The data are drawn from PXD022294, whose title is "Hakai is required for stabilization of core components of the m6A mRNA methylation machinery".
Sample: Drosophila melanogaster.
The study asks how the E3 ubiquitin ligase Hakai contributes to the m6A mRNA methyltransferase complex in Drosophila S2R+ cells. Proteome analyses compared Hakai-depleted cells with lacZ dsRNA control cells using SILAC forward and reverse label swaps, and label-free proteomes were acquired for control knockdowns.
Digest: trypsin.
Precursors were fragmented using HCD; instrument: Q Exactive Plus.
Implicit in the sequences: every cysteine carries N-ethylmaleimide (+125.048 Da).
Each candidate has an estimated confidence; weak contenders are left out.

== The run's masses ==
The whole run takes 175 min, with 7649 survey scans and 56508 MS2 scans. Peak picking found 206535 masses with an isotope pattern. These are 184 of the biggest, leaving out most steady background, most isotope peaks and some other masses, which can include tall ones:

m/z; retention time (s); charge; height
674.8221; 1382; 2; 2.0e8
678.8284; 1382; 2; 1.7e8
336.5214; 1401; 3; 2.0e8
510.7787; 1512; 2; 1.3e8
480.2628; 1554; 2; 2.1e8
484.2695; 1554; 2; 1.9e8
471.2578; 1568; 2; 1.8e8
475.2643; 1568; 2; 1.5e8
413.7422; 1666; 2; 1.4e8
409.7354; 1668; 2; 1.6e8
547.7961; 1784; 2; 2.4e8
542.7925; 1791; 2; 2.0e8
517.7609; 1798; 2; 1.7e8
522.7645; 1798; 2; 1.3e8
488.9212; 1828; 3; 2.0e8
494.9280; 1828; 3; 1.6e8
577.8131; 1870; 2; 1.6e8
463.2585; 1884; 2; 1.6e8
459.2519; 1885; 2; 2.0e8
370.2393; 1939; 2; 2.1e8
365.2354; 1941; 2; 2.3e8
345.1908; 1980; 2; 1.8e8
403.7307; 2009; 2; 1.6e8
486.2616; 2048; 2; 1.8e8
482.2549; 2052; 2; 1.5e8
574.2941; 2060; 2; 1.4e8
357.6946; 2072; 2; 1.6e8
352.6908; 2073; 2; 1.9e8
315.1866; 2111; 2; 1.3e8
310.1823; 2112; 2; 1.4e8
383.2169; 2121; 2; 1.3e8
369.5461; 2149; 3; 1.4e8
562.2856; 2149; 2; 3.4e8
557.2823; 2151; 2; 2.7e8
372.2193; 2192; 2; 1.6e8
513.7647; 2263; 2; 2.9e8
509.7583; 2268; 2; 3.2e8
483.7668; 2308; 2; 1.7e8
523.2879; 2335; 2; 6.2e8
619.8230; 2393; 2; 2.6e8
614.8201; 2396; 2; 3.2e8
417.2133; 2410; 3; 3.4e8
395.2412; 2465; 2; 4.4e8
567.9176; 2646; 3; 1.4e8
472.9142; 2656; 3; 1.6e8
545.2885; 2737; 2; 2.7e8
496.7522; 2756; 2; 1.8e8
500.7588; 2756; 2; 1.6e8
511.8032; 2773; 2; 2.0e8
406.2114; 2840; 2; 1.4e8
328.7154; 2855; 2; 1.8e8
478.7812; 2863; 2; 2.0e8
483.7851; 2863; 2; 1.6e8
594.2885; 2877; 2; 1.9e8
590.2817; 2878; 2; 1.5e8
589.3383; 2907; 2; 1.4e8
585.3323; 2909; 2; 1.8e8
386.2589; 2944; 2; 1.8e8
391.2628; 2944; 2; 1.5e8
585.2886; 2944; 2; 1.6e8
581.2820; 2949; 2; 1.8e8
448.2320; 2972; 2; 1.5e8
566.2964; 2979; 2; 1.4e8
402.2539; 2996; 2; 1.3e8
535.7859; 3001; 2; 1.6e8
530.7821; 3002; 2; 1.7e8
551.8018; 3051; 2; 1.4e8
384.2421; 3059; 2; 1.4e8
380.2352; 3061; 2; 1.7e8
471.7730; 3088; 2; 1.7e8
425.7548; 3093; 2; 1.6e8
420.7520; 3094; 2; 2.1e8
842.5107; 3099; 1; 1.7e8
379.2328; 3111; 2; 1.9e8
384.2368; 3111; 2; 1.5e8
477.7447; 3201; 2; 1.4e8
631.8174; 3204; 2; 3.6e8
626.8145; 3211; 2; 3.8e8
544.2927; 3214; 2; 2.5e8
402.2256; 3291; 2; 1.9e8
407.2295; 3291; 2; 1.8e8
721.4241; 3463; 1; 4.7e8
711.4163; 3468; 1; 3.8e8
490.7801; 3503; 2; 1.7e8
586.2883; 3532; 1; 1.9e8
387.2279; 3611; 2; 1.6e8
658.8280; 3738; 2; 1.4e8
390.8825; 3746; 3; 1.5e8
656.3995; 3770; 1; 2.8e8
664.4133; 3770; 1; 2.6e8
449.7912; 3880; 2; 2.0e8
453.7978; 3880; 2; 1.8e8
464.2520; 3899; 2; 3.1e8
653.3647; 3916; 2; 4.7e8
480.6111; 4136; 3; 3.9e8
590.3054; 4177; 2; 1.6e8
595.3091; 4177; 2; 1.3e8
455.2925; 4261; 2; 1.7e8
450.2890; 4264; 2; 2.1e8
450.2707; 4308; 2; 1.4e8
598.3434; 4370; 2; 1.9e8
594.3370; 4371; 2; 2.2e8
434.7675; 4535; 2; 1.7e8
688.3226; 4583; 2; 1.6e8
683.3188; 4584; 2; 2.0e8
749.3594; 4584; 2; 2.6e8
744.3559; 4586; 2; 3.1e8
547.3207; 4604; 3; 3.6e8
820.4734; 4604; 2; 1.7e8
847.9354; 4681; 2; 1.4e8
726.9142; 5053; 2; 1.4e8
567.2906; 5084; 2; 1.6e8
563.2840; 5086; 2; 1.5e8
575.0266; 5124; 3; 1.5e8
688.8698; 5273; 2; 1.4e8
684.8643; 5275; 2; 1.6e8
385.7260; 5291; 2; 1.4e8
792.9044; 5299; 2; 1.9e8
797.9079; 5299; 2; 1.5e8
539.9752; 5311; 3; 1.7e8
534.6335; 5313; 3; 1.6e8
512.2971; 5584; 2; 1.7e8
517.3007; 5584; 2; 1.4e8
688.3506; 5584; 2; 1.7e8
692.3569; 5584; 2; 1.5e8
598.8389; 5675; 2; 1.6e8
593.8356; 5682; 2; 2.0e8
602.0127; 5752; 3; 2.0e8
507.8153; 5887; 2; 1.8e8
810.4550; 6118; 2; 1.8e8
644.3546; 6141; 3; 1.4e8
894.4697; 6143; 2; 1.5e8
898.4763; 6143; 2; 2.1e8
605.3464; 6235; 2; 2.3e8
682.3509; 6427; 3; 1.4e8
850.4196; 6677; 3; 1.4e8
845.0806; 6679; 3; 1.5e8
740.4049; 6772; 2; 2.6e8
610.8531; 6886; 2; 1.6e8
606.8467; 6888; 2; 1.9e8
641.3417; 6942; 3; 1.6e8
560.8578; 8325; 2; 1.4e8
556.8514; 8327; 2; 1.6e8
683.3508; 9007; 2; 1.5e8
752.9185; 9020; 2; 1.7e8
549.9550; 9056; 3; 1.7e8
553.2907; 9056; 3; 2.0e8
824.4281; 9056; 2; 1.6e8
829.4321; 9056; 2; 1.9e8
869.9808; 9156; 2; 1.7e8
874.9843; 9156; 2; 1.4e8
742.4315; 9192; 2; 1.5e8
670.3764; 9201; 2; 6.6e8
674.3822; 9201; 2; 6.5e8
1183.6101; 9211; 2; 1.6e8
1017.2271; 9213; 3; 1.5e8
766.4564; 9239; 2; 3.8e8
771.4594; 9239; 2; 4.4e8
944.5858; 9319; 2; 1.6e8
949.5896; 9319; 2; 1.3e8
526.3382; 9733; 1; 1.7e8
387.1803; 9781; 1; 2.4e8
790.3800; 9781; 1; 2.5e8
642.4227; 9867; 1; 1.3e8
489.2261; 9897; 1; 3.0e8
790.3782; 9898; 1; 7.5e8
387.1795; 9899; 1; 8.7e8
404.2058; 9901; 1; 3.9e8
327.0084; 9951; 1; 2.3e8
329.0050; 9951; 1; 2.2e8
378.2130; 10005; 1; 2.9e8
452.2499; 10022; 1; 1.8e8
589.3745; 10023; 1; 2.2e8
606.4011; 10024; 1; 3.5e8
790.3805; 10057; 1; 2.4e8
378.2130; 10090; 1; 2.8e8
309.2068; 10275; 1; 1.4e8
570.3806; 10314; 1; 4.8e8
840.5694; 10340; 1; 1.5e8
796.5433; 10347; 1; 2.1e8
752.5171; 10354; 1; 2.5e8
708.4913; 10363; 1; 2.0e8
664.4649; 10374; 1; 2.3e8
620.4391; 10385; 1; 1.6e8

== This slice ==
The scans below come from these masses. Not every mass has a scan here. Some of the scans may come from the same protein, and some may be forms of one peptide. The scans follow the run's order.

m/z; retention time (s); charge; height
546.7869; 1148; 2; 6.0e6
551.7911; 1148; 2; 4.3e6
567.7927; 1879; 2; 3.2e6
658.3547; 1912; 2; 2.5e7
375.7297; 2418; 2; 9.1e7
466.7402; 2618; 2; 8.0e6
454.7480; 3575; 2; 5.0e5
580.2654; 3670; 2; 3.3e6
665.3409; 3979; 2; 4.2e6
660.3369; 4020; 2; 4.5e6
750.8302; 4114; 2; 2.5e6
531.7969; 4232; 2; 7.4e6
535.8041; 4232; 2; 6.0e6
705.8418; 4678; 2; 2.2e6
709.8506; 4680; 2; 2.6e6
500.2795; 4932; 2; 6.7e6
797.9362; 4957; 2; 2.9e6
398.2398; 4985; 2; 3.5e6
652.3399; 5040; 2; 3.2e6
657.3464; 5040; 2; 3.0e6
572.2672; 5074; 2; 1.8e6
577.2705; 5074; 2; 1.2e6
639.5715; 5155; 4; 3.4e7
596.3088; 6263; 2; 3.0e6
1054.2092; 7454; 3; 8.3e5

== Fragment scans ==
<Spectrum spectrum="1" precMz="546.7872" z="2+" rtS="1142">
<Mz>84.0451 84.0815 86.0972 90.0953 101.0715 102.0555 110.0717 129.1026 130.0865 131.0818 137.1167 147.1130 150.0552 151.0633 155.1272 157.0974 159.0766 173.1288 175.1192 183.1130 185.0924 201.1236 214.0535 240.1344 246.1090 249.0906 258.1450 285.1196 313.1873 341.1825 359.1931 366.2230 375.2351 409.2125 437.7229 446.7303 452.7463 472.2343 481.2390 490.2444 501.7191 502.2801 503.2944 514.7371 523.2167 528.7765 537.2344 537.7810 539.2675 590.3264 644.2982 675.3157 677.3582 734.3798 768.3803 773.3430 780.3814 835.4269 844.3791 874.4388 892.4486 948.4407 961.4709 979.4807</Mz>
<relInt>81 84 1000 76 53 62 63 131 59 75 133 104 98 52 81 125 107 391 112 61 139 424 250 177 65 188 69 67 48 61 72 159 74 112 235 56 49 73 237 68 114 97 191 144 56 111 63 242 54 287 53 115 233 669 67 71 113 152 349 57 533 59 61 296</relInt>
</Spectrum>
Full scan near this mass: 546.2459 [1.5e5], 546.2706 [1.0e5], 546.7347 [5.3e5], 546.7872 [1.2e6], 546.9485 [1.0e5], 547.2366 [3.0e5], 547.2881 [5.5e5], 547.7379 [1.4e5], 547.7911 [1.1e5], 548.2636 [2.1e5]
Peak annotations: {"175.1192": "y1", "375.2351": "y3", "503.2944": "y5", "590.3264": "y6", "677.3582": "y7", "734.3798": "y8", "835.4269": "y9", "892.4486": "y10", "446.7303": "y10^2", "979.4807": "y11", "490.2444": "y11^2", "201.1236": "b2", "258.1450": "b3", "359.1931": "b4", "409.2125": "y9-H2O^2", "874.4388": "y10-H2O", "437.7229": "y10-H2O^2", "961.4709": "y11-H2O", "481.2390": "y11-H2O^2", "183.1130": "b2-H2O", "240.1344": "b3-H2O", "341.1825": "b4-H2O", "173.1288": "a2", "537.7810": "prec-H2O^2", "131.0818": "internal-GT-CO", "159.0766": "internal-GT", "246.1090": "internal-SGT", "86.0972": "immonium L/I"}
Peptide matches:
- LSGTGSSGATVR (confident, 99%)
From: Phosphoglucomutase 1 (Pgm1, Q9VUY9)

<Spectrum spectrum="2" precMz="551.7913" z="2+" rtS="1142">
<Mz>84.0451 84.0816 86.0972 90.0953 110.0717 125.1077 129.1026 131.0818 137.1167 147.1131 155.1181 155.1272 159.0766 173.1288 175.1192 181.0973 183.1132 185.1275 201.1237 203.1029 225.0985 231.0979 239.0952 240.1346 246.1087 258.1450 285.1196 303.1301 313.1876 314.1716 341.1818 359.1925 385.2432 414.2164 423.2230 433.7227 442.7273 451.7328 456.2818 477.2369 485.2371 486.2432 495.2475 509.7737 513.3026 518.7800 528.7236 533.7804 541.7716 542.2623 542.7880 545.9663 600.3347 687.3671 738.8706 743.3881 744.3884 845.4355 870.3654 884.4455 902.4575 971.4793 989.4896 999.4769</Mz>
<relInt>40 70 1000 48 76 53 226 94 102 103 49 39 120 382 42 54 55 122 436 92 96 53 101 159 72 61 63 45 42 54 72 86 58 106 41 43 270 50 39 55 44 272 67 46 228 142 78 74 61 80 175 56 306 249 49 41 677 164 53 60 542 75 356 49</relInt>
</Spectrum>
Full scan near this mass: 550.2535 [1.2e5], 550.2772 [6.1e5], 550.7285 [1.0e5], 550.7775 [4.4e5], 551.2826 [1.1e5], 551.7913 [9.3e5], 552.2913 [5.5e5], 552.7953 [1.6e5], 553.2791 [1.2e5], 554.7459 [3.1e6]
Compared with scan 1, this peptide measures about 10.01 Da heavier. The peaks in common include that scan's b2, b3 and b4. Moved by the same mass: scan 1's y1 to 185.1275, y3 to 385.2432, y5 to 513.3026, y6 to 600.3347, y7 to 687.3671.
Peak annotations: {"185.1275": "y1", "385.2432": "y3", "456.2818": "y4", "513.3026": "y5", "600.3347": "y6", "687.3671": "y7", "744.3884": "y8", "845.4355": "y9", "423.2230": "y9^2", "902.4575": "y10", "451.7328": "y10^2", "989.4896": "y11", "495.2475": "y11^2", "201.1237": "b2", "258.1450": "b3", "359.1925": "b4", "414.2164": "y9-H2O^2", "884.4455": "y10-H2O", "442.7273": "y10-H2O^2", "971.4793": "y11-H2O", "486.2432": "y11-H2O^2", "183.1132": "b2-H2O", "240.1346": "b3-H2O", "341.1818": "b4-H2O", "485.2371": "b6-H2O", "173.1288": "a2", "542.7880": "prec-H2O^2", "131.0818": "internal-GT-CO", "159.0766": "internal-GT", "246.1087": "internal-SGT", "303.1301": "internal-SGTG", "86.0972": "immonium L/I"}
Peptide matches:
- LSGTGSSGATVR(+10) (confident, 99%)
From: Phosphoglucomutase 1 (Pgm1, Q9VUY9)

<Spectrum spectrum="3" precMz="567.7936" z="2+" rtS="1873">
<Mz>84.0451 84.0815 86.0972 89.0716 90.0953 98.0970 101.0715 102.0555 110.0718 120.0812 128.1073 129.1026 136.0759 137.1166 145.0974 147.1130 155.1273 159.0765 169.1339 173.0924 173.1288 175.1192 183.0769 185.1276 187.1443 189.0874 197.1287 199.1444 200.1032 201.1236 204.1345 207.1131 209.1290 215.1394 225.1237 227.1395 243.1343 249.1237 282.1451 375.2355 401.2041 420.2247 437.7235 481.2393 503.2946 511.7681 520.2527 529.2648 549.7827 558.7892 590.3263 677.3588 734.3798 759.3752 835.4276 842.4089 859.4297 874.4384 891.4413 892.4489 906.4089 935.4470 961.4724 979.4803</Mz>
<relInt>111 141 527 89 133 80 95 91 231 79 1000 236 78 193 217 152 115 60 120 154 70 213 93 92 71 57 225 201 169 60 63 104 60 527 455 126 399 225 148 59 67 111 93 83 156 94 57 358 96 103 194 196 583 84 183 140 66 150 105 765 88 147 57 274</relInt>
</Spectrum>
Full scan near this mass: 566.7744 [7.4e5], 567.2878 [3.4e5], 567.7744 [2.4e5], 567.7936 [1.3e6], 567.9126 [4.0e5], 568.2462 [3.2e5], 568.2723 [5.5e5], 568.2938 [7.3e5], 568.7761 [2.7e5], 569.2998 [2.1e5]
Compared with scan 1, the neutral mass is about 42.01 Da heavier. The peaks in common include scan 1's y3, y5, y6, y7, y8, y9, y10 and y11. Shifted by that mass: that scan's b2 to 243.1343, b4 to 401.2041.
Peak annotations: {"175.1192": "y1", "375.2355": "y3", "503.2946": "y5", "590.3263": "y6", "677.3588": "y7", "734.3798": "y8", "835.4276": "y9", "892.4489": "y10", "979.4803": "y11", "243.1343": "b2", "401.2041": "b4", "874.4384": "y10-H2O", "437.7235": "y10-H2O^2", "961.4724": "y11-H2O", "481.2393": "y11-H2O^2", "225.1237": "b2-H2O", "282.1451": "b3-H2O", "128.1073": "a1", "215.1394": "a2", "558.7892": "prec-H2O^2", "145.0974": "internal-AT-CO", "159.0765": "internal-GT", "173.0924": "internal-AT", "173.1288": "internal-TV-CO", "201.1236": "internal-TV", "86.0972": "immonium L/I"}
Peptide matches:
- (ac)-LSGTGSSGATVR (likely, 75%)
From: Phosphoglucomutase 1 (Pgm1, Q9VUY9), if the peptide is right

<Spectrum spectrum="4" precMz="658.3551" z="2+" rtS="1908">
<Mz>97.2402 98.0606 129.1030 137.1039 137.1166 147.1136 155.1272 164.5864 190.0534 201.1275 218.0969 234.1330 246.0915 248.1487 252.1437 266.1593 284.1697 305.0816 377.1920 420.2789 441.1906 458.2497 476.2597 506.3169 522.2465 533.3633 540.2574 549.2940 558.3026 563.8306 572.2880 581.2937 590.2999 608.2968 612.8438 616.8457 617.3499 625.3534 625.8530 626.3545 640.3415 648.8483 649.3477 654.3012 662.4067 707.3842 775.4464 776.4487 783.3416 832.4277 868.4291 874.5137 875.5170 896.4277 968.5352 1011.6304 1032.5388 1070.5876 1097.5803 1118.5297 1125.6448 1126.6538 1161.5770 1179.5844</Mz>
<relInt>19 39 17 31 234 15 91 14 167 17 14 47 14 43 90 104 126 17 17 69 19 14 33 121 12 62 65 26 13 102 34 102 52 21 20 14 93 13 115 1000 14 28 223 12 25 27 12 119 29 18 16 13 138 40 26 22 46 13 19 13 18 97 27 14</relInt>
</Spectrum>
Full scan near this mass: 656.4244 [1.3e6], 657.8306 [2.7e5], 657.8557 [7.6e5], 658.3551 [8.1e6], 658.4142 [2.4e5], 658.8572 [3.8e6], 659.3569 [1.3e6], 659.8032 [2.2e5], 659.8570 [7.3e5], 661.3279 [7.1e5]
Peak annotations: nothing assigned
Peptide matches: no peptide assigned

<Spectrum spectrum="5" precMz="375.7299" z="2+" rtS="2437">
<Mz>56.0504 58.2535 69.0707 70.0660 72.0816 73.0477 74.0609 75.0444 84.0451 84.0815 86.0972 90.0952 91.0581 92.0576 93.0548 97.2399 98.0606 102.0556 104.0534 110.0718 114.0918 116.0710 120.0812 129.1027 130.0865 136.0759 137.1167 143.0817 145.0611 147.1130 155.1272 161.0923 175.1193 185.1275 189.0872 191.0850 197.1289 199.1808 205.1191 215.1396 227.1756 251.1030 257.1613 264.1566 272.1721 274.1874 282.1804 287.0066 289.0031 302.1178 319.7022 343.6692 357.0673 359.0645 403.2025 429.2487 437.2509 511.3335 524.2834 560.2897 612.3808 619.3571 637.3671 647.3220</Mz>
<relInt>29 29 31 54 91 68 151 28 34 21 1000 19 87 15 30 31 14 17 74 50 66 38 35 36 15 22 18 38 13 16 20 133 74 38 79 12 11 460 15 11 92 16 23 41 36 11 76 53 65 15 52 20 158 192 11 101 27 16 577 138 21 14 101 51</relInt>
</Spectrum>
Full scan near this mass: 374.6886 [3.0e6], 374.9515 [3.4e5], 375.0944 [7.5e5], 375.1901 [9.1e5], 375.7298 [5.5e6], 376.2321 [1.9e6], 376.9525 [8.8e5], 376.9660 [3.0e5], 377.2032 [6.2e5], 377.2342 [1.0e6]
Peak annotations: nothing assigned
Peptide matches: none found

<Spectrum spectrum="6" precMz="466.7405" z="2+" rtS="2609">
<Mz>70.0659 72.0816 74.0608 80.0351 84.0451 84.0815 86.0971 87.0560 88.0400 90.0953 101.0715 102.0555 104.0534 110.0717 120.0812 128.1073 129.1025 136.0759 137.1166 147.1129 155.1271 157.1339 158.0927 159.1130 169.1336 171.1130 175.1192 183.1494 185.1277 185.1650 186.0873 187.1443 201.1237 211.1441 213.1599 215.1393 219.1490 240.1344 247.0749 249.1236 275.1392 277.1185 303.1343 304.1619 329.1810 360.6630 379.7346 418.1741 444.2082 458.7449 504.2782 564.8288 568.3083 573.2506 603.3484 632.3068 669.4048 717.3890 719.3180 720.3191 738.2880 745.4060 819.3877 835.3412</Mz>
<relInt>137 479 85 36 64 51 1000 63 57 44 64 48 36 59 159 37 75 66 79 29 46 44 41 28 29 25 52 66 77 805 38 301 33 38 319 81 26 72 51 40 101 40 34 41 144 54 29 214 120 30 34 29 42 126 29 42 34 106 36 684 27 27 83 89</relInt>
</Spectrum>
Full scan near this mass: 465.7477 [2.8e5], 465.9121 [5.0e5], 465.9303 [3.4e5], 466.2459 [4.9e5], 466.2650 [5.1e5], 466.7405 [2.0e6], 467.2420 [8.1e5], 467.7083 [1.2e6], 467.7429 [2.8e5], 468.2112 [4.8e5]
Peak annotations: {"185.1277": "y1", "329.1810": "y3", "444.2082": "y4", "573.2506": "y5", "720.3191": "y6", "360.6630": "y6^2", "819.3877": "y7", "213.1599": "b2", "185.1650": "a2", "249.1236": "internal-FE-CO", "277.1185": "internal-FE", "72.0816": "immonium V", "84.0451": "immonium E-H2O", "86.0971": "immonium L/I", "88.0400": "immonium D", "102.0555": "immonium E", "120.0812": "immonium F"}
Peptide matches:
- IVFEDGSR(+10) (confident, 99%)
From: Phosphoglucomutase 1 (Pgm1, Q9VUY9)

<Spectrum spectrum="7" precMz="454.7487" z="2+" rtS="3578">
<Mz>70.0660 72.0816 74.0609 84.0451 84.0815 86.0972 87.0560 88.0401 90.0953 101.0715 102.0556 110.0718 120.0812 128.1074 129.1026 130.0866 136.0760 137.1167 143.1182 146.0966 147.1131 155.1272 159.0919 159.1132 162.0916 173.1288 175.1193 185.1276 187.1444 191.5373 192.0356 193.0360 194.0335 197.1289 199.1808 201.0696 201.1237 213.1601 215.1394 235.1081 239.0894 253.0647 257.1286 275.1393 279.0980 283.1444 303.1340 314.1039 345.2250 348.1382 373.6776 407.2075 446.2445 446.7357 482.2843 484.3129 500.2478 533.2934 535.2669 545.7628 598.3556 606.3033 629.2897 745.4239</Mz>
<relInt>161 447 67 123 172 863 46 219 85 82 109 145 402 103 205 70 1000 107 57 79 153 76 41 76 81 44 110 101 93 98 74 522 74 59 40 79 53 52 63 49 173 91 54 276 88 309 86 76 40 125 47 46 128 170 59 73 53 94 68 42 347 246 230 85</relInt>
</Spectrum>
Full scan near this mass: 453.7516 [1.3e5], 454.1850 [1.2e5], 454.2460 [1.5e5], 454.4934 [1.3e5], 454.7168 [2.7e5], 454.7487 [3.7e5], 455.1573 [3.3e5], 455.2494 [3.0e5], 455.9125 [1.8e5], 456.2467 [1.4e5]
Peak annotations: {"185.1276": "y1", "484.3129": "y4", "598.3556": "y5", "745.4239": "y6", "283.1444": "a2", "72.0816": "immonium V", "86.0972": "immonium L/I", "87.0560": "immonium N", "120.0812": "immonium F", "136.0760": "immonium Y"}
Peptide matches:
- YFNSVIR(+10) (possible, 60%)
From: 3-dehydrosphinganine reductase (Kdsr, Q9VBU5), if the peptide is right

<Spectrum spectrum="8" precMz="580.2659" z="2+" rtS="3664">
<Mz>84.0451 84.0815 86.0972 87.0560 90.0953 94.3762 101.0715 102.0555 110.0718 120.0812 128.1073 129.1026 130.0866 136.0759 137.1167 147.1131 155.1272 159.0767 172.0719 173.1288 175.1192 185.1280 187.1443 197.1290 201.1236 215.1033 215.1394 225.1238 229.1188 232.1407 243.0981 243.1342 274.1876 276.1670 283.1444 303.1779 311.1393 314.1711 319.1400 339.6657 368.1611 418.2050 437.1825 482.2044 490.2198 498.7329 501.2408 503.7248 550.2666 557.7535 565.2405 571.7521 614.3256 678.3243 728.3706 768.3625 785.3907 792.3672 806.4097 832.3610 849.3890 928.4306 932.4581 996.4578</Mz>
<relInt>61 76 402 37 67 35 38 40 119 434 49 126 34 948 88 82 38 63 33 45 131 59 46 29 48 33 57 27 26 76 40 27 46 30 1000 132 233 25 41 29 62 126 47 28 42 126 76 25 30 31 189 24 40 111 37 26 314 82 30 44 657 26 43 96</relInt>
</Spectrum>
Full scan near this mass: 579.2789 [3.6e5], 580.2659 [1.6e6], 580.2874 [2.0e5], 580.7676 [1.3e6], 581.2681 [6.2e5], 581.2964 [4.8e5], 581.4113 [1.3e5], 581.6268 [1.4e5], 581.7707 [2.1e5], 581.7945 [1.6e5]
Peak annotations: {"175.1192": "y1", "232.1407": "y2", "303.1779": "y3", "418.2050": "y4", "565.2405": "y5", "678.3243": "y6", "339.6657": "y6^2", "792.3672": "y7", "849.3890": "y8", "996.4578": "y9", "498.7329": "y9^2", "311.1393": "b2", "368.1611": "b3", "482.2044": "b4", "501.2408": "y5-CH4SO", "614.3256": "y6-CH4SO", "728.3706": "y7-CH4SO", "785.3907": "y8-CH4SO", "832.3610": "y8-NH3", "932.4581": "y9-CH4SO", "490.2198": "y9-NH3^2", "283.1444": "a2", "571.7521": "prec-NH3^2", "172.0719": "internal-GN", "319.1400": "internal-FGN", "86.0972": "immonium L/I", "87.0560": "immonium N", "120.0812": "immonium F", "136.0759": "immonium Y"}
Peptide matches:
- YFGNLM(ox)DAGR (confident, 99%)
From: Phosphoglucomutase 1 (Pgm1, Q9VUY9)

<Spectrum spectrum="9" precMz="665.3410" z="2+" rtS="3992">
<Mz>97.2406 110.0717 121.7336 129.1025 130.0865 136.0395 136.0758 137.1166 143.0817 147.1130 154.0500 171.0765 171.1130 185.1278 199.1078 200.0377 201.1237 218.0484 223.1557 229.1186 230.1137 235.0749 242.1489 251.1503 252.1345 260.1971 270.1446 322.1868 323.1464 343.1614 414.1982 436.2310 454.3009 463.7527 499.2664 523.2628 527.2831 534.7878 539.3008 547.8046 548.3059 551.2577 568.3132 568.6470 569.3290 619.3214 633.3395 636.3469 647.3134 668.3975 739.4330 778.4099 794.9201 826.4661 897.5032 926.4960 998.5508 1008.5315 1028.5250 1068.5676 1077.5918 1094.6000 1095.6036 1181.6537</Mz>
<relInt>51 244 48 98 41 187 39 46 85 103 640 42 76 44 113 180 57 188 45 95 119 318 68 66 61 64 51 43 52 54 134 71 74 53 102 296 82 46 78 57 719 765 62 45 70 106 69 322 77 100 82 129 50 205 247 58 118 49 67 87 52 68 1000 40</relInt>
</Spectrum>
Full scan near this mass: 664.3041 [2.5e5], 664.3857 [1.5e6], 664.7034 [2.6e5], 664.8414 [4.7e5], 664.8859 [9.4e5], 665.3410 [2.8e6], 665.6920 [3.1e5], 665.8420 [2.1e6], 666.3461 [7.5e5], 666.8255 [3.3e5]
Peak annotations: {"185.1278": "y1", "242.1489": "y2", "454.3009": "y4", "569.3290": "y5", "668.3975": "y6", "739.4330": "y7", "826.4661": "y8", "897.5032": "y9", "998.5508": "y10", "1095.6036": "y11", "548.3059": "y11^2", "235.0749": "b2", "1077.5918": "y11-H2O", "539.3008": "y11-H2O^2", "171.0765": "b2-CH4SO", "633.3395": "prec-CH4SO^2", "230.1137": "internal-ASA", "252.1345": "internal-PTA-H2O", "270.1446": "internal-PTA", "527.2831": "internal-PTASAV"}
Peptide matches:
- SM(ox)PTASAVDLVGR(+10) (confident, 99%)
From: Phosphoglucomutase 1 (Pgm1, Q9VUY9)

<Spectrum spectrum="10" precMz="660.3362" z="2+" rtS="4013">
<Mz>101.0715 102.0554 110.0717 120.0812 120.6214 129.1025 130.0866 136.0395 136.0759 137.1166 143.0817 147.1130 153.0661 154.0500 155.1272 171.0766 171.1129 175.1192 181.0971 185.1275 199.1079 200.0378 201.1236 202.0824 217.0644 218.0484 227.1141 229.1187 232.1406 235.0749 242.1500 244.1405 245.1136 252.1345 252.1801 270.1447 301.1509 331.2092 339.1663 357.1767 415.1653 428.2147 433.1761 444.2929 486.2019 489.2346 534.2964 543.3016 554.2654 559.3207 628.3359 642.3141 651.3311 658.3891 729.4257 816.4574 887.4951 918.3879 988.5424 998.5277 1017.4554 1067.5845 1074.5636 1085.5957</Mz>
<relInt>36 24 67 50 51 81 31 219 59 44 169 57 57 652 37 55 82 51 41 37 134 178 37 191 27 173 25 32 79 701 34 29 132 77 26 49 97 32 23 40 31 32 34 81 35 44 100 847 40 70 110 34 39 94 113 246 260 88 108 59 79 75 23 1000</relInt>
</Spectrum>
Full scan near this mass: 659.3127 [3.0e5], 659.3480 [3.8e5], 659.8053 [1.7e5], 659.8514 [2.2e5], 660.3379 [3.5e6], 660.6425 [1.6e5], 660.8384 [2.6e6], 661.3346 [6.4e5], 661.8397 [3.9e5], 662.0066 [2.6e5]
Relative to scan 9, the neutral mass is about 10.01 Da lighter. Shared peaks include that scan's b2. Moved by the same mass: scan 9's y1 to 175.1192, y2 to 232.1406, y4 to 444.2929, y5 to 559.3207, y6 to 658.3891.
Peak annotations: {"175.1192": "y1", "232.1406": "y2", "331.2092": "y3", "444.2929": "y4", "559.3207": "y5", "658.3891": "y6", "729.4257": "y7", "816.4574": "y8", "887.4951": "y9", "988.5424": "y10", "1085.5957": "y11", "543.3016": "y11^2", "235.0749": "b2", "433.1761": "b4", "1067.5845": "y11-H2O", "534.2964": "y11-H2O^2", "171.0766": "b2-CH4SO", "217.0644": "b2-H2O", "415.1653": "b4-H2O", "486.2019": "b5-H2O", "628.3359": "prec-CH4SO^2", "651.3311": "prec-H2O^2", "171.1129": "internal-AV", "181.0971": "internal-PT-H2O", "199.1079": "internal-PT", "201.1236": "internal-DL-CO", "229.1187": "internal-DL", "252.1345": "internal-PTA-H2O", "270.1447": "internal-PTA", "357.1767": "internal-PTAS", "428.2147": "internal-PTASA"}
Peptide matches:
- SM(ox)PTASAVDLVGR (confident, 99%)
From: Phosphoglucomutase 1 (Pgm1, Q9VUY9)

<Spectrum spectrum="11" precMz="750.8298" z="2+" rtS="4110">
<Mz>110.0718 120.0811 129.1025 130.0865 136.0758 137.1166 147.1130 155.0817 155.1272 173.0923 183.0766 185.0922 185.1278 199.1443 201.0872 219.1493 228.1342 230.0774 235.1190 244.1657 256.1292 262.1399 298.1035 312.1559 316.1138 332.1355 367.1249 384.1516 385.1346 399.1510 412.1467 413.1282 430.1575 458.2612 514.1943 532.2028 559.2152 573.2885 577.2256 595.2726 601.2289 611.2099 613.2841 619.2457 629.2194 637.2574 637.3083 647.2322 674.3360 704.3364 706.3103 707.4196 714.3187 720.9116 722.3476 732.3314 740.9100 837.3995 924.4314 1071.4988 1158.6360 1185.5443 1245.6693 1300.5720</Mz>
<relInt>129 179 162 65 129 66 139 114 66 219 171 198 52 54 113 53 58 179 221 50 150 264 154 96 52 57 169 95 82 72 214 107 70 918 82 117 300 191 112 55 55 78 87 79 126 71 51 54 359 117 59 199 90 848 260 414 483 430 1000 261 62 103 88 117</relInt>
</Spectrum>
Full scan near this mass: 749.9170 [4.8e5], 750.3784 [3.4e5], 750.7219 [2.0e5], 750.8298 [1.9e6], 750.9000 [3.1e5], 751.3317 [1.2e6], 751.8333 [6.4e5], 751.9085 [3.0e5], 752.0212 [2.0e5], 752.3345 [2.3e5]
Peak annotations: {"147.1130": "y1", "262.1399": "y2", "458.2612": "y4", "573.2885": "y5", "674.3360": "y6", "837.3995": "y7", "924.4314": "y8", "1071.4988": "y9", "1185.5443": "y10", "1300.5720": "y11", "201.0872": "b2", "316.1138": "b3", "430.1575": "b4", "577.2256": "b5", "129.1025": "y1-H2O", "130.0865": "y1-NH3", "183.0766": "b2-H2O", "298.1035": "b3-H2O", "412.1467": "b4-H2O", "413.1282": "b4-NH3", "559.2152": "b5-H2O", "647.2322": "b6-NH3", "173.0923": "a2", "230.0774": "internal-DN", "312.1559": "internal-DPV", "120.0811": "immonium F", "136.0758": "immonium Y"}
Peptide matches:
- EADNFSYTDPVDK (confident, 99%)
From: Phosphoglucomutase 1 (Pgm1, Q9VUY9)

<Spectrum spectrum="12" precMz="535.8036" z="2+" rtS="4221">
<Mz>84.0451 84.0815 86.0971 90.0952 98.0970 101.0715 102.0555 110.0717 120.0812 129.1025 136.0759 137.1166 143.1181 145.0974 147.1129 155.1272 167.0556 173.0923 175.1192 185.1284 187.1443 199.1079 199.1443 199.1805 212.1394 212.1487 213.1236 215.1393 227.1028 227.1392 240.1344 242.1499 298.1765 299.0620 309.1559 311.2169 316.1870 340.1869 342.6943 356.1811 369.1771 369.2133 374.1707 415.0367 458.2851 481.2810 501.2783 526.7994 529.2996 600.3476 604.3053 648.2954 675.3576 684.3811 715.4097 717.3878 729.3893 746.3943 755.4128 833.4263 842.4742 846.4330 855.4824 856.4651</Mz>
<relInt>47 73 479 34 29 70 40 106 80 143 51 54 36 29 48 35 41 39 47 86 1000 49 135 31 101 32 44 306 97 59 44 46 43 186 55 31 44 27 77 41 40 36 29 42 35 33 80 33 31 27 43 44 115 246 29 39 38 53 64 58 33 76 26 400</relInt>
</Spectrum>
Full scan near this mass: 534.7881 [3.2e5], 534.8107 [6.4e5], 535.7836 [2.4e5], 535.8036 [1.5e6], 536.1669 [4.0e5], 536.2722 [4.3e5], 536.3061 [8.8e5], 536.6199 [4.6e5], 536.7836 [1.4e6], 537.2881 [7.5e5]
Peak annotations: {"155.1272": "y1", "212.1487": "y2", "311.2169": "y3", "458.2851": "y4", "684.3811": "y6", "342.6943": "y6^2", "755.4128": "y7", "856.4651": "y8", "215.1393": "b2", "316.1870": "b3", "137.1166": "y1-H2O", "298.1765": "b3-H2O", "369.2133": "b4-H2O", "187.1443": "a2", "526.7994": "prec-H2O^2", "145.0974": "internal-TA-CO", "173.0923": "internal-TA", "199.1079": "internal-PE-CO", "227.1028": "internal-PE", "374.1707": "internal-PEF", "84.0451": "immonium E-H2O", "86.0971": "immonium L/I", "102.0555": "immonium E", "120.0812": "immonium F"}
Peptide matches:
- TITAPEFVGK(+8) (confident, 99%)
From: Phosphoglucomutase 1 (Pgm1, Q9VUY9)

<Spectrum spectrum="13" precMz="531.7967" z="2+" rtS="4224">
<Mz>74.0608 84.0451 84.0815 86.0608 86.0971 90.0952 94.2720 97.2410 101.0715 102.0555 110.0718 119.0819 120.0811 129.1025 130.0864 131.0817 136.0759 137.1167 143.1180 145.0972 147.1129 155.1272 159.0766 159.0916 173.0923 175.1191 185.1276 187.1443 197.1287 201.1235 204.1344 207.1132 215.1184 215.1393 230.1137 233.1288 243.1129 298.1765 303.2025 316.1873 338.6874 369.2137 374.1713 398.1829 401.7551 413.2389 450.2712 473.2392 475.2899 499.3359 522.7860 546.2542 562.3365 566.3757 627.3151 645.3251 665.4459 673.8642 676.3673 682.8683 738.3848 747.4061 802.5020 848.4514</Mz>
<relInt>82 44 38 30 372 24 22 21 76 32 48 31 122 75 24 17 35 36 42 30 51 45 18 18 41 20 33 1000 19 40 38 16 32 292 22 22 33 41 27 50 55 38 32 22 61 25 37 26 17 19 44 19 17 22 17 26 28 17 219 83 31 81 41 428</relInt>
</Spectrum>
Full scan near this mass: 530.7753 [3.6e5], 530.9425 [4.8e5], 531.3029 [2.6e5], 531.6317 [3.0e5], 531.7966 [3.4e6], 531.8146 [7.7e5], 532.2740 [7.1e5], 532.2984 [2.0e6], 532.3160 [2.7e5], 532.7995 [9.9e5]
Compared with scan 12, this peptide measures about 8.01 Da lighter. The peaks in common include that scan's b2 and b3. Shifted by that mass: scan 12's y1 to 147.1129, y2 to 204.1344, y3 to 303.2025, y4 to 450.2712, y6 to 676.3673.
Peak annotations: {"147.1129": "y1", "204.1344": "y2", "303.2025": "y3", "450.2712": "y4", "676.3673": "y6", "338.6874": "y6^2", "747.4061": "y7", "848.4514": "y8", "215.1393": "b2", "316.1873": "b3", "129.1025": "y1-H2O", "130.0864": "y1-NH3", "197.1287": "b2-H2O", "298.1765": "b3-H2O", "369.2137": "b4-H2O", "74.0608": "a1", "187.1443": "a2", "522.7860": "prec-H2O^2", "145.0972": "internal-TA-CO", "173.0923": "internal-TA", "374.1713": "internal-PEF", "473.2392": "internal-PEFV", "84.0451": "immonium E-H2O", "84.0815": "immonium K-NH3", "86.0971": "immonium L/I", "102.0555": "immonium E", "120.0811": "immonium F"}
Peptide matches:
- TITAPEFVGK (confident, 99%)
From: Phosphoglucomutase 1 (Pgm1, Q9VUY9)

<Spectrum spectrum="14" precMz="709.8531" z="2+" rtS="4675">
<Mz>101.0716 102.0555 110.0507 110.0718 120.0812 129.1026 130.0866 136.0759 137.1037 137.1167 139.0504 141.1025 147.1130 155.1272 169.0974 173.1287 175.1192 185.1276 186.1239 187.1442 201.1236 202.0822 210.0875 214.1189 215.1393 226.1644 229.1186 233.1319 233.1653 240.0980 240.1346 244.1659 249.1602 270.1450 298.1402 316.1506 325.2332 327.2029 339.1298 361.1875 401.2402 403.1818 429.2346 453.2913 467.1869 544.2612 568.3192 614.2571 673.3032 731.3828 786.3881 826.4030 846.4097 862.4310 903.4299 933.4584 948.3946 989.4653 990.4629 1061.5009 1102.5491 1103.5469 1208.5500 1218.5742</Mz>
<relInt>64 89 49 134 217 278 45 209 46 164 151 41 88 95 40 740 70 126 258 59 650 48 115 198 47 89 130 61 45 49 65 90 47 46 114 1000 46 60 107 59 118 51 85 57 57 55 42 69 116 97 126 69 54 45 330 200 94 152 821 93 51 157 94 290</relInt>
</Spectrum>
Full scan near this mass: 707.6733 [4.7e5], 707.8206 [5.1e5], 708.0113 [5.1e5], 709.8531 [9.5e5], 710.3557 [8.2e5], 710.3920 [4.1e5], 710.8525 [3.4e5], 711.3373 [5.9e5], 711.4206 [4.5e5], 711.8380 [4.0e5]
Peak annotations: {"155.1272": "y1", "226.1644": "y2", "325.2332": "y3", "453.2913": "y4", "568.3192": "y5", "731.3828": "y6", "846.4097": "y7", "903.4299": "y8", "990.4629": "y9", "1103.5469": "y10", "1218.5742": "y11", "201.1236": "b2", "316.1506": "b3", "429.2346": "b4", "137.1167": "y1-H2O", "298.1402": "b3-H2O", "948.3946": "b9-H2O", "173.1287": "a2", "401.2402": "a4", "229.1186": "internal-LD", "101.0716": "immonium Q", "136.0759": "immonium Y"}
Peptide matches:
- SLDISGDYDQVAK(+8) (confident, 99%)
From: 3-dehydrosphinganine reductase (Kdsr, Q9VBU5)

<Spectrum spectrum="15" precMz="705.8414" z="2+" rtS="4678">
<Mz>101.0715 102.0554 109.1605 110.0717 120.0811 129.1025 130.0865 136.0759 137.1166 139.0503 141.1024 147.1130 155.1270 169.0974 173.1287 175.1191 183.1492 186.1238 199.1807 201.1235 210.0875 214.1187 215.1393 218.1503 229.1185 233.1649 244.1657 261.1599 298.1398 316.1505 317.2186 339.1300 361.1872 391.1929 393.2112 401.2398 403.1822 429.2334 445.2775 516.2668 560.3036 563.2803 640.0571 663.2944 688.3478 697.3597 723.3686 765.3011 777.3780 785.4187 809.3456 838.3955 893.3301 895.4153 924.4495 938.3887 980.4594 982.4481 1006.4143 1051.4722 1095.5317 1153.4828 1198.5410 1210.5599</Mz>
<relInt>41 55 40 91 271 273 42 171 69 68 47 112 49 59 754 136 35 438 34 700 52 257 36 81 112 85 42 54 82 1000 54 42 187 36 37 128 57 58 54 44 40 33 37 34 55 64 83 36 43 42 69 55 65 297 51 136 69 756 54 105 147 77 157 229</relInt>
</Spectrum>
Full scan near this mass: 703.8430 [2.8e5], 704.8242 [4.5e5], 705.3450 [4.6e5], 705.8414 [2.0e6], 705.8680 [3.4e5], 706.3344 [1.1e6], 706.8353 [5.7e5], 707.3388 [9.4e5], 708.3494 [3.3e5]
Compared with scan 14, this peptide measures about 8.02 Da lighter. Shared peaks include that scan's b2, b3 and b4. Shifted by that mass: that scan's y3 to 317.2186, y4 to 445.2775, y5 to 560.3036, y6 to 723.3686, y7 to 838.3955.
Peak annotations: {"147.1130": "y1", "218.1503": "y2", "317.2186": "y3", "445.2775": "y4", "560.3036": "y5", "723.3686": "y6", "838.3955": "y7", "895.4153": "y8", "982.4481": "y9", "1095.5317": "y10", "1210.5599": "y11", "201.1235": "b2", "316.1505": "b3", "429.2334": "b4", "516.2668": "b5", "129.1025": "y1-H2O", "130.0865": "y1-NH3", "298.1398": "b3-H2O", "173.1287": "a2", "401.2398": "a4", "229.1185": "internal-LD", "101.0715": "immonium Q", "136.0759": "immonium Y"}
Peptide matches:
- SLDISGDYDQVAK (confident, 99%)
From: 3-dehydrosphinganine reductase (Kdsr, Q9VBU5)

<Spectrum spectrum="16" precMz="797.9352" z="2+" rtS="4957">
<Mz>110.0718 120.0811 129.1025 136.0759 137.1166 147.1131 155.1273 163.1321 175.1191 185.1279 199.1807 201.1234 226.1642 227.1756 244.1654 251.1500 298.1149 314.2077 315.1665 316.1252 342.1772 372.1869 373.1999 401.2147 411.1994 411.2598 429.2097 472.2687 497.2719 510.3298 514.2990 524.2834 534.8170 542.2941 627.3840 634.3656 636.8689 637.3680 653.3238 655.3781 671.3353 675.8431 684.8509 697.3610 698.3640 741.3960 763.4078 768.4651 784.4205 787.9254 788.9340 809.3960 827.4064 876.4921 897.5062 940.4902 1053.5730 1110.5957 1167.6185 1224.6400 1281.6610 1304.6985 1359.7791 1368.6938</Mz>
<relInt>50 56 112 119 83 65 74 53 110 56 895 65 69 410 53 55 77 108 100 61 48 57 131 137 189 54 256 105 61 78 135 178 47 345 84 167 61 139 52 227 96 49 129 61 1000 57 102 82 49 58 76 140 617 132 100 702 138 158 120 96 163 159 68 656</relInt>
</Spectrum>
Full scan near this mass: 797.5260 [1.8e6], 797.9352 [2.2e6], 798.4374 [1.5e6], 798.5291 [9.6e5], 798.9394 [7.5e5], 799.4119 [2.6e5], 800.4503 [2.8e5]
Peak annotations: {"155.1273": "y1", "226.1642": "y2", "373.1999": "y3", "472.2687": "y4", "698.3640": "y6", "827.4064": "y7", "940.4902": "y8", "1053.5730": "y9", "1110.5957": "y10", "1167.6185": "y11", "1224.6400": "y12", "1281.6610": "y13", "1368.6938": "y14", "684.8509": "y14^2", "741.3960": "y15^2", "227.1756": "b2", "314.2077": "b3", "542.2941": "b7", "655.3781": "b8", "768.4651": "b9", "897.5062": "b10", "137.1166": "y1-H2O", "634.3656": "y6-CH4SO", "763.4078": "y7-CH4SO", "809.3960": "y7-H2O", "876.4921": "y8-CH4SO", "1304.6985": "y14-CH4SO", "675.8431": "y14-H2O^2", "524.2834": "b7-H2O", "637.3680": "b8-H2O", "199.1807": "a2", "514.2990": "a7", "627.3840": "a8", "788.9340": "prec-H2O^2", "201.1234": "internal-IS", "315.1665": "internal-ISGG"}
Peptide matches:
- IISGGGGLIEPEVM(ox)AK(+8) (confident, 99%)
From: 3-dehydrosphinganine reductase (Kdsr, Q9VBU5)

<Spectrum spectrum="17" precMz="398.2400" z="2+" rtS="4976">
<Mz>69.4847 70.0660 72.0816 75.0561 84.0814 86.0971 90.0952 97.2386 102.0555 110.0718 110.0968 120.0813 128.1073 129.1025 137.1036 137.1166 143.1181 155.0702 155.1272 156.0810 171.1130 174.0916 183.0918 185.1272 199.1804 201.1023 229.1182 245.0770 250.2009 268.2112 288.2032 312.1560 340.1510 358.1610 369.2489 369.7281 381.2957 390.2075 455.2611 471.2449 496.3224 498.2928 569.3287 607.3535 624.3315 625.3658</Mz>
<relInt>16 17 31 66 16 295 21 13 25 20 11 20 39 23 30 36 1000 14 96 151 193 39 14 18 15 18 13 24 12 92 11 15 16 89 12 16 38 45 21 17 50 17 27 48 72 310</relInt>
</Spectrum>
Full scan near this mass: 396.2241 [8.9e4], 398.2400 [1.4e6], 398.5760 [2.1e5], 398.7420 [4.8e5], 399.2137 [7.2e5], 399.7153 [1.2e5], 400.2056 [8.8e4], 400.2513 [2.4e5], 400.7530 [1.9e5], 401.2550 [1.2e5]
Peak annotations: {"155.1272": "y1", "268.2112": "y2", "381.2957": "y3", "496.3224": "y4", "625.3658": "y5", "369.7281": "y6^2", "171.1130": "b2", "137.1166": "y1-H2O", "250.2009": "y2-H2O", "607.3535": "y5-H2O", "143.1181": "a2", "229.1182": "internal-DI", "245.0770": "internal-ED", "340.1510": "internal-IED-H2O", "358.1610": "internal-IED", "471.2449": "internal-IEDI", "86.0971": "immonium L/I", "102.0555": "immonium E"}
Peptide matches:
- GIEDILK(+8) (confident, 99%)
From: Phosphoglucomutase 1 (Pgm1, Q9VUY9) (or a close relative)

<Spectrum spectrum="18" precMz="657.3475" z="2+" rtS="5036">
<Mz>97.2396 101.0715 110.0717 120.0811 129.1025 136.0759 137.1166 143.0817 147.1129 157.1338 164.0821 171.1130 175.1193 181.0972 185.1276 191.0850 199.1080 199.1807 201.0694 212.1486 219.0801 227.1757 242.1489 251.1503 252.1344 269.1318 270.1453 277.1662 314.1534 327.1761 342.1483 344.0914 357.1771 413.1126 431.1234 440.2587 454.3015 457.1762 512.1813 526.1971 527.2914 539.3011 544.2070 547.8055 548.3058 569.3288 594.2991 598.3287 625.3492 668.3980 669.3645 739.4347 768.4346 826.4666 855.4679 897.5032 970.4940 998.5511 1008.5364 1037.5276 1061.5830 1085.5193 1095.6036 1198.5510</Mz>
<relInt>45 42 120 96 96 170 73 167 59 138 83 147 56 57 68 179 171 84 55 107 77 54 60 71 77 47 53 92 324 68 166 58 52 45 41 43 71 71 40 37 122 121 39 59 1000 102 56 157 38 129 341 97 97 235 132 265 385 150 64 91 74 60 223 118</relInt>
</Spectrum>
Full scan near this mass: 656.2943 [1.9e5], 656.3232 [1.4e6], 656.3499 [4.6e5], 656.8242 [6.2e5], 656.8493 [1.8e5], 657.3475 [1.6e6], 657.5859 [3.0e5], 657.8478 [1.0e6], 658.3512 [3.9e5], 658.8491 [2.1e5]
Relative to scan 9, the neutral mass is about 15.99 Da lighter. The peaks in common include scan 9's y5, y6, y7, y8, y9, y10, y11 and y11^2.
Peak annotations: {"185.1276": "y1", "242.1489": "y2", "454.3015": "y4", "569.3288": "y5", "668.3980": "y6", "739.4347": "y7", "826.4666": "y8", "897.5032": "y9", "998.5511": "y10", "1095.6036": "y11", "548.3058": "y11^2", "219.0801": "b2", "539.3011": "y11-H2O^2", "201.0694": "b2-H2O", "191.0850": "a2", "252.1344": "internal-PTA-H2O", "270.1453": "internal-PTA", "357.1771": "internal-PTAS"}
Peptide matches:
- SMPTASAVDLVGR(+10) (probable, 90%)
From: Phosphoglucomutase 1 (Pgm1, Q9VUY9)

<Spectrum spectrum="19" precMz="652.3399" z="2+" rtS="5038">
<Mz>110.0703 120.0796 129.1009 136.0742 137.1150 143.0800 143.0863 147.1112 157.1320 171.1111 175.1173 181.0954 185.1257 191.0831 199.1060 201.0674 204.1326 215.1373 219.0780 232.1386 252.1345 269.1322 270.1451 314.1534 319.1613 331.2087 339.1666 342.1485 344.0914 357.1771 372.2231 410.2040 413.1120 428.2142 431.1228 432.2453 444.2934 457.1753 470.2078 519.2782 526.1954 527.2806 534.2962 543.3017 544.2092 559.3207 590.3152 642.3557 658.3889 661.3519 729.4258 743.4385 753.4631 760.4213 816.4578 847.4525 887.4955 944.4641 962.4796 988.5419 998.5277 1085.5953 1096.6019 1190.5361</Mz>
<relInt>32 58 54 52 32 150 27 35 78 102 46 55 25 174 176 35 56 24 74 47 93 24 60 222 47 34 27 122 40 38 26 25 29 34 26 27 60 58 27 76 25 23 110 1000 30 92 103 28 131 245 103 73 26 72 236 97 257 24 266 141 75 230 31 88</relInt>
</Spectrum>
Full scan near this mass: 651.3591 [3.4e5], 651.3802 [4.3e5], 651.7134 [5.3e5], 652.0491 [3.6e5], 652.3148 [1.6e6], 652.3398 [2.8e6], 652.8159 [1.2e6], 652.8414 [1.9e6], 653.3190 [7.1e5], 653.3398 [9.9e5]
Relative to scan 18, the neutral mass is about 10.02 Da lighter. Shared peaks include scan 18's b2. Shifted by that mass: scan 18's y1 to 175.1173, y2 to 232.1386, y4 to 444.2934, y5 to 559.3207, y6 to 658.3889.
Peak annotations: {"175.1173": "y1", "232.1386": "y2", "331.2087": "y3", "444.2934": "y4", "559.3207": "y5", "658.3889": "y6", "729.4258": "y7", "816.4578": "y8", "887.4955": "y9", "988.5419": "y10", "1085.5953": "y11", "543.3017": "y11^2", "219.0780": "b2", "534.2962": "y11-H2O^2", "201.0674": "b2-H2O", "470.2078": "b5-H2O", "191.0831": "a2", "171.1111": "internal-AV", "181.0954": "internal-PT-H2O", "199.1060": "internal-PT", "252.1345": "internal-PTA-H2O", "270.1451": "internal-PTA", "357.1771": "internal-PTAS", "428.2142": "internal-PTASA", "527.2806": "internal-PTASAV"}
Peptide matches:
- SMPTASAVDLVGR (confident, 99%)
From: Phosphoglucomutase 1 (Pgm1, Q9VUY9)
Apparently also in the isolation window: LCDSVAASLDGK (2+, m/z 652.32): y1 147.1112, y2 204.1326, y3 319.1613, b2 342.1485, y4 432.2453, b3 457.1753, y5 519.2782, b4 544.2092, y6 590.3152, y7 661.3519, y8 760.4213, y9 847.4525, y10 962.4796, y11 1190.5361

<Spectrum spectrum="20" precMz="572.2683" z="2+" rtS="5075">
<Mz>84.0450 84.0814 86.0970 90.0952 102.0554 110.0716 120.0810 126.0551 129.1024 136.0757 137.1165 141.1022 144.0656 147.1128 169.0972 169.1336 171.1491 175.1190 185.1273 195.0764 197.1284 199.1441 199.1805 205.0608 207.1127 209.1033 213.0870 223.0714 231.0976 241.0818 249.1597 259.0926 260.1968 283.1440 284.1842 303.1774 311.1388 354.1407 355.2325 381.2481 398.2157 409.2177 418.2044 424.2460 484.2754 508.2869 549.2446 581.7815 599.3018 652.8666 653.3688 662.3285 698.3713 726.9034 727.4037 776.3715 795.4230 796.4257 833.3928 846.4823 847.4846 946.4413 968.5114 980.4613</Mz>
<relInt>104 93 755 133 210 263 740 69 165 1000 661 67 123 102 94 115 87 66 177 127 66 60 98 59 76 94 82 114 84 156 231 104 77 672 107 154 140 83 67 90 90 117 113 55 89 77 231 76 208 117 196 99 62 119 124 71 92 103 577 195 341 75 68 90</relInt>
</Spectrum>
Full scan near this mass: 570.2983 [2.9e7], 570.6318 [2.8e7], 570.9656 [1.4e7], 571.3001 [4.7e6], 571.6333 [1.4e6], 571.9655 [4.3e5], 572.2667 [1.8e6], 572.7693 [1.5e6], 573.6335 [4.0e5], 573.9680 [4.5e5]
Relative to scan 8, the neutral mass is about 16.00 Da lighter. Recurring here: scan 8's b2, y1, y3 and y4. Moved by the same mass: scan 8's y5 to 549.2446, y6 to 662.3285, y7 to 776.3715, y8 to 833.3928, y9 to 980.4613.
Peak annotations: {"175.1190": "y1", "303.1774": "y3", "418.2044": "y4", "549.2446": "y5", "662.3285": "y6", "776.3715": "y7", "833.3928": "y8", "980.4613": "y9", "311.1388": "b2", "283.1440": "a2", "86.0970": "immonium L/I", "120.0810": "immonium F", "136.0757": "immonium Y"}
Peptide matches:
- YFGNLMDAGR (confident, 99%)
From: Phosphoglucomutase 1 (Pgm1, Q9VUY9)

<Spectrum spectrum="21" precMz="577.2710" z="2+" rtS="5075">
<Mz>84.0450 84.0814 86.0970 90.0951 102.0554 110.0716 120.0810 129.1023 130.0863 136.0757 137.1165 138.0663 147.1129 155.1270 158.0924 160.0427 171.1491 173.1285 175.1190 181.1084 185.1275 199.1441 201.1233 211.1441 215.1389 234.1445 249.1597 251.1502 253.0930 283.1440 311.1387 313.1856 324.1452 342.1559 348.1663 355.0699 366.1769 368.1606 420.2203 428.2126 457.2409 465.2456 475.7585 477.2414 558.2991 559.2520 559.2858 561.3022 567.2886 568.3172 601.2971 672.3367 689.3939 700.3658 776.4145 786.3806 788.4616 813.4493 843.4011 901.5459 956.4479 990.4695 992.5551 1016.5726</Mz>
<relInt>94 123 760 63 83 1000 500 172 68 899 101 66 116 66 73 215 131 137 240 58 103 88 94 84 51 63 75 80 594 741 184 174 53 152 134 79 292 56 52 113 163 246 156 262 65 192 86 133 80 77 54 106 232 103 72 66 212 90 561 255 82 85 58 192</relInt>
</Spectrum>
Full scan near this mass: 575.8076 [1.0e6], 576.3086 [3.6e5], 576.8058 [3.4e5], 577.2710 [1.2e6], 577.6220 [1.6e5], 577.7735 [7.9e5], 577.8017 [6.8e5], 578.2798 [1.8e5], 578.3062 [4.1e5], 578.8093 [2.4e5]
Against scan 20, this peptide measures about 10.01 Da heavier. The peaks in common include that scan's b2. Moved by the same mass: that scan's y1 to 185.1275, y3 to 313.1856, y4 to 428.2126, y5 to 559.2520, y6 to 672.3367.
Peak annotations: {"185.1275": "y1", "313.1856": "y3", "428.2126": "y4", "559.2520": "y5", "672.3367": "y6", "786.3806": "y7", "843.4011": "y8", "990.4695": "y9", "311.1387": "b2", "368.1606": "b3", "283.1440": "a2", "86.0970": "immonium L/I", "120.0810": "immonium F", "136.0757": "immonium Y"}
Peptide matches:
- YFGNLMDAGR(+10) (confident, 99%)
From: Phosphoglucomutase 1 (Pgm1, Q9VUY9)

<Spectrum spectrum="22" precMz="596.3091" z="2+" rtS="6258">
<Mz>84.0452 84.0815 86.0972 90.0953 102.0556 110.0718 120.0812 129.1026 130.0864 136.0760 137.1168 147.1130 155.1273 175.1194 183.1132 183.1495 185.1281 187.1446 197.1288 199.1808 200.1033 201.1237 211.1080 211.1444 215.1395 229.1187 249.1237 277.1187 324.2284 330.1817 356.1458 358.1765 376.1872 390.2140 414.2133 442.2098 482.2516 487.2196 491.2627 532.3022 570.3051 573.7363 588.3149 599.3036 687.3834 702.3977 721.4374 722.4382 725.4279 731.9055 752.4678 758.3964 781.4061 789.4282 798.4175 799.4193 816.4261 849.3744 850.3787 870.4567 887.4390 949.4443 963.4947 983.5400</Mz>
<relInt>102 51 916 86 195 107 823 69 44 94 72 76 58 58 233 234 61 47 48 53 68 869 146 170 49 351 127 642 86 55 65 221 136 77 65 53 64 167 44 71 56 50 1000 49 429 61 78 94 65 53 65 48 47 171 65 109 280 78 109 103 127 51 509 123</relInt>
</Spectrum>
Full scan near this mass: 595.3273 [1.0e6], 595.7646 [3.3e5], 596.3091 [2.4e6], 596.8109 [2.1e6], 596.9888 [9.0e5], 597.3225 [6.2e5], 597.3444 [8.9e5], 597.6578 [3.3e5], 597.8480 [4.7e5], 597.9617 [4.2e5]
Peak annotations: {"147.1130": "y1", "390.2140": "y3", "491.2627": "y4", "588.3149": "y5", "687.3834": "y6", "816.4261": "y7", "963.4947": "y8", "482.2516": "y8^2", "229.1187": "b2", "376.1872": "b3", "129.1026": "y1-H2O", "130.0864": "y1-NH3", "570.3051": "y5-H2O", "798.4175": "y7-H2O", "211.1080": "b2-H2O", "358.1765": "b3-H2O", "487.2196": "b4-H2O", "102.0556": "a1", "201.1237": "a2", "197.1288": "internal-VP", "249.1237": "internal-FE-CO", "277.1187": "internal-FE", "442.2098": "internal-PTGW", "84.0452": "immonium E-H2O", "84.0815": "immonium K-NH3", "120.0812": "immonium F"}
Peptide matches:
- EVFEVPTGWK (confident, 99%)
From: Phosphoglucomutase 1 (Pgm1, Q9VUY9)

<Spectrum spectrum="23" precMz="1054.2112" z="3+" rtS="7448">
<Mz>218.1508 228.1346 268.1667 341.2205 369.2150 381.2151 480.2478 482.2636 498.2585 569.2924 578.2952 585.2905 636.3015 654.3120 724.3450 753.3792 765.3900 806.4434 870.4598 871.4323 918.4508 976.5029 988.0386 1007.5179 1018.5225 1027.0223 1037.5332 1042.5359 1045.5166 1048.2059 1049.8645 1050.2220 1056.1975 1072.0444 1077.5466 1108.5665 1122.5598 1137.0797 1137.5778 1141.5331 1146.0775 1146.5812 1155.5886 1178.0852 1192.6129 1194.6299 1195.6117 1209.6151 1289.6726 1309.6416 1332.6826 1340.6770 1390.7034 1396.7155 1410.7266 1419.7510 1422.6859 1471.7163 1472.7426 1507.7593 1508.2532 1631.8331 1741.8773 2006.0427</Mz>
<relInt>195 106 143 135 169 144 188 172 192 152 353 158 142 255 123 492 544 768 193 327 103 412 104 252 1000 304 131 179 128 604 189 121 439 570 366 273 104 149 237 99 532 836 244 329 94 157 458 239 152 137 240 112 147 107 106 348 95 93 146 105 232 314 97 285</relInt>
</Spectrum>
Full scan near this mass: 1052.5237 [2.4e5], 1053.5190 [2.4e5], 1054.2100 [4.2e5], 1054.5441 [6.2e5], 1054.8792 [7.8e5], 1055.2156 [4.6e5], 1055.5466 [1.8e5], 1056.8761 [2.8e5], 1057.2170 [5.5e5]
Peak annotations: {"218.1508": "y2", "381.2151": "y3", "482.2636": "y4", "806.4434": "y7", "1018.5225": "y9", "1155.5886": "y10", "578.2952": "y10^2", "765.3900": "y14^2", "1741.8773": "y16", "871.4323": "y16^2", "976.5029": "y18^2", "1027.0223": "y19^2", "1077.5466": "y20^2", "1146.0775": "y21^2", "1195.6117": "y22^2", "1396.7155": "y26^2", "268.1667": "b3", "369.2150": "b4", "498.2585": "b5", "585.2905": "b6", "870.4598": "b9", "1007.5179": "b10", "1108.5665": "b11", "1209.6151": "b12", "1419.7510": "b14", "1631.8331": "b16", "2006.0427": "b20", "1072.0444": "b21^2", "1178.0852": "b23^2", "1390.7034": "b27^2", "1507.7593": "b29^2", "1137.5778": "y10-H2O", "569.2924": "y10-H2O^2", "1137.0797": "y21-H2O^2", "480.2478": "b5-H2O", "654.3120": "b7-H2O", "753.3792": "b8-H2O", "341.2205": "a4", "1048.2059": "prec-H2O^3", "228.1346": "internal-NL", "1146.5812": "y21^2 isotope", "1508.2532": "b29^2 isotope"}
Peptide matches:
- (+26)-LGATESSVVHTTPLPDFGGLHPDPNLTYAK (possible, 40%)
From: Phosphoglucomutase 1 (Pgm1, Q9VUY9), if the peptide is right

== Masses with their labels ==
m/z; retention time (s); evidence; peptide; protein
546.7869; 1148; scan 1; LSGTGSSGATVR; Pgm1
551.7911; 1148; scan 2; LSGTGSSGATVR(+10); Pgm1
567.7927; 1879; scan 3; (ac)-LSGTGSSGATVR (uncertain); Pgm1, if the peptide is right
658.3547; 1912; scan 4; unknown; -
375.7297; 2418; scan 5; unknown; -
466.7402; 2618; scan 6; IVFEDGSR(+10); Pgm1
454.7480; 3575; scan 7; YFNSVIR(+10) (uncertain); Kdsr, if the peptide is right
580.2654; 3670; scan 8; YFGNLM(ox)DAGR; Pgm1
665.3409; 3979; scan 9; SM(ox)PTASAVDLVGR(+10); Pgm1
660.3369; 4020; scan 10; SM(ox)PTASAVDLVGR; Pgm1
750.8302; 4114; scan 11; EADNFSYTDPVDK; Pgm1
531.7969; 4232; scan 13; TITAPEFVGK; Pgm1
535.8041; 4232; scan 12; TITAPEFVGK(+8); Pgm1
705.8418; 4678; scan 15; SLDISGDYDQVAK; Kdsr
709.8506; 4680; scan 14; SLDISGDYDQVAK(+8); Kdsr
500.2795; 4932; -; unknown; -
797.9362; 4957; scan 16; IISGGGGLIEPEVM(ox)AK(+8); Kdsr
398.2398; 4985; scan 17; GIEDILK(+8); Pgm1 (or a close relative)
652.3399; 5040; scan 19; SMPTASAVDLVGR; Pgm1
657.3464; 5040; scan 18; SMPTASAVDLVGR(+10); Pgm1
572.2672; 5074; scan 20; YFGNLMDAGR; Pgm1
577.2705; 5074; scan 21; YFGNLMDAGR(+10); Pgm1
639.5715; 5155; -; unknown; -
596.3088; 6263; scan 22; EVFEVPTGWK; Pgm1
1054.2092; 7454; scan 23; (+26)-LGATESSVVHTTPLPDFGGLHPDPNLTYAK (only a guess); Pgm1, if the peptide is right

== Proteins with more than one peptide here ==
- Scans 1, 2, 6, 8, 9, 10, 11, 12, 13, 17, 18, 19, 20, 21 and 22: 8 peptides of Phosphoglucomutase 1 (Pgm1, Q9VUY9). These scans cover residues 334-346, 351-370, 408-414, 448-457, 470-482, 492-499 and 504-515 of its 560 residues. 1 of the peptides could also come from a close relative. Scans 3 and 23 may belong here too.
- Scans 14, 15 and 16: 2 peptides of 3-dehydrosphinganine reductase (Kdsr, Q9VBU5). These scans cover residues 94-106 and 240-255 of its 336 residues. Scan 7 may belong here too.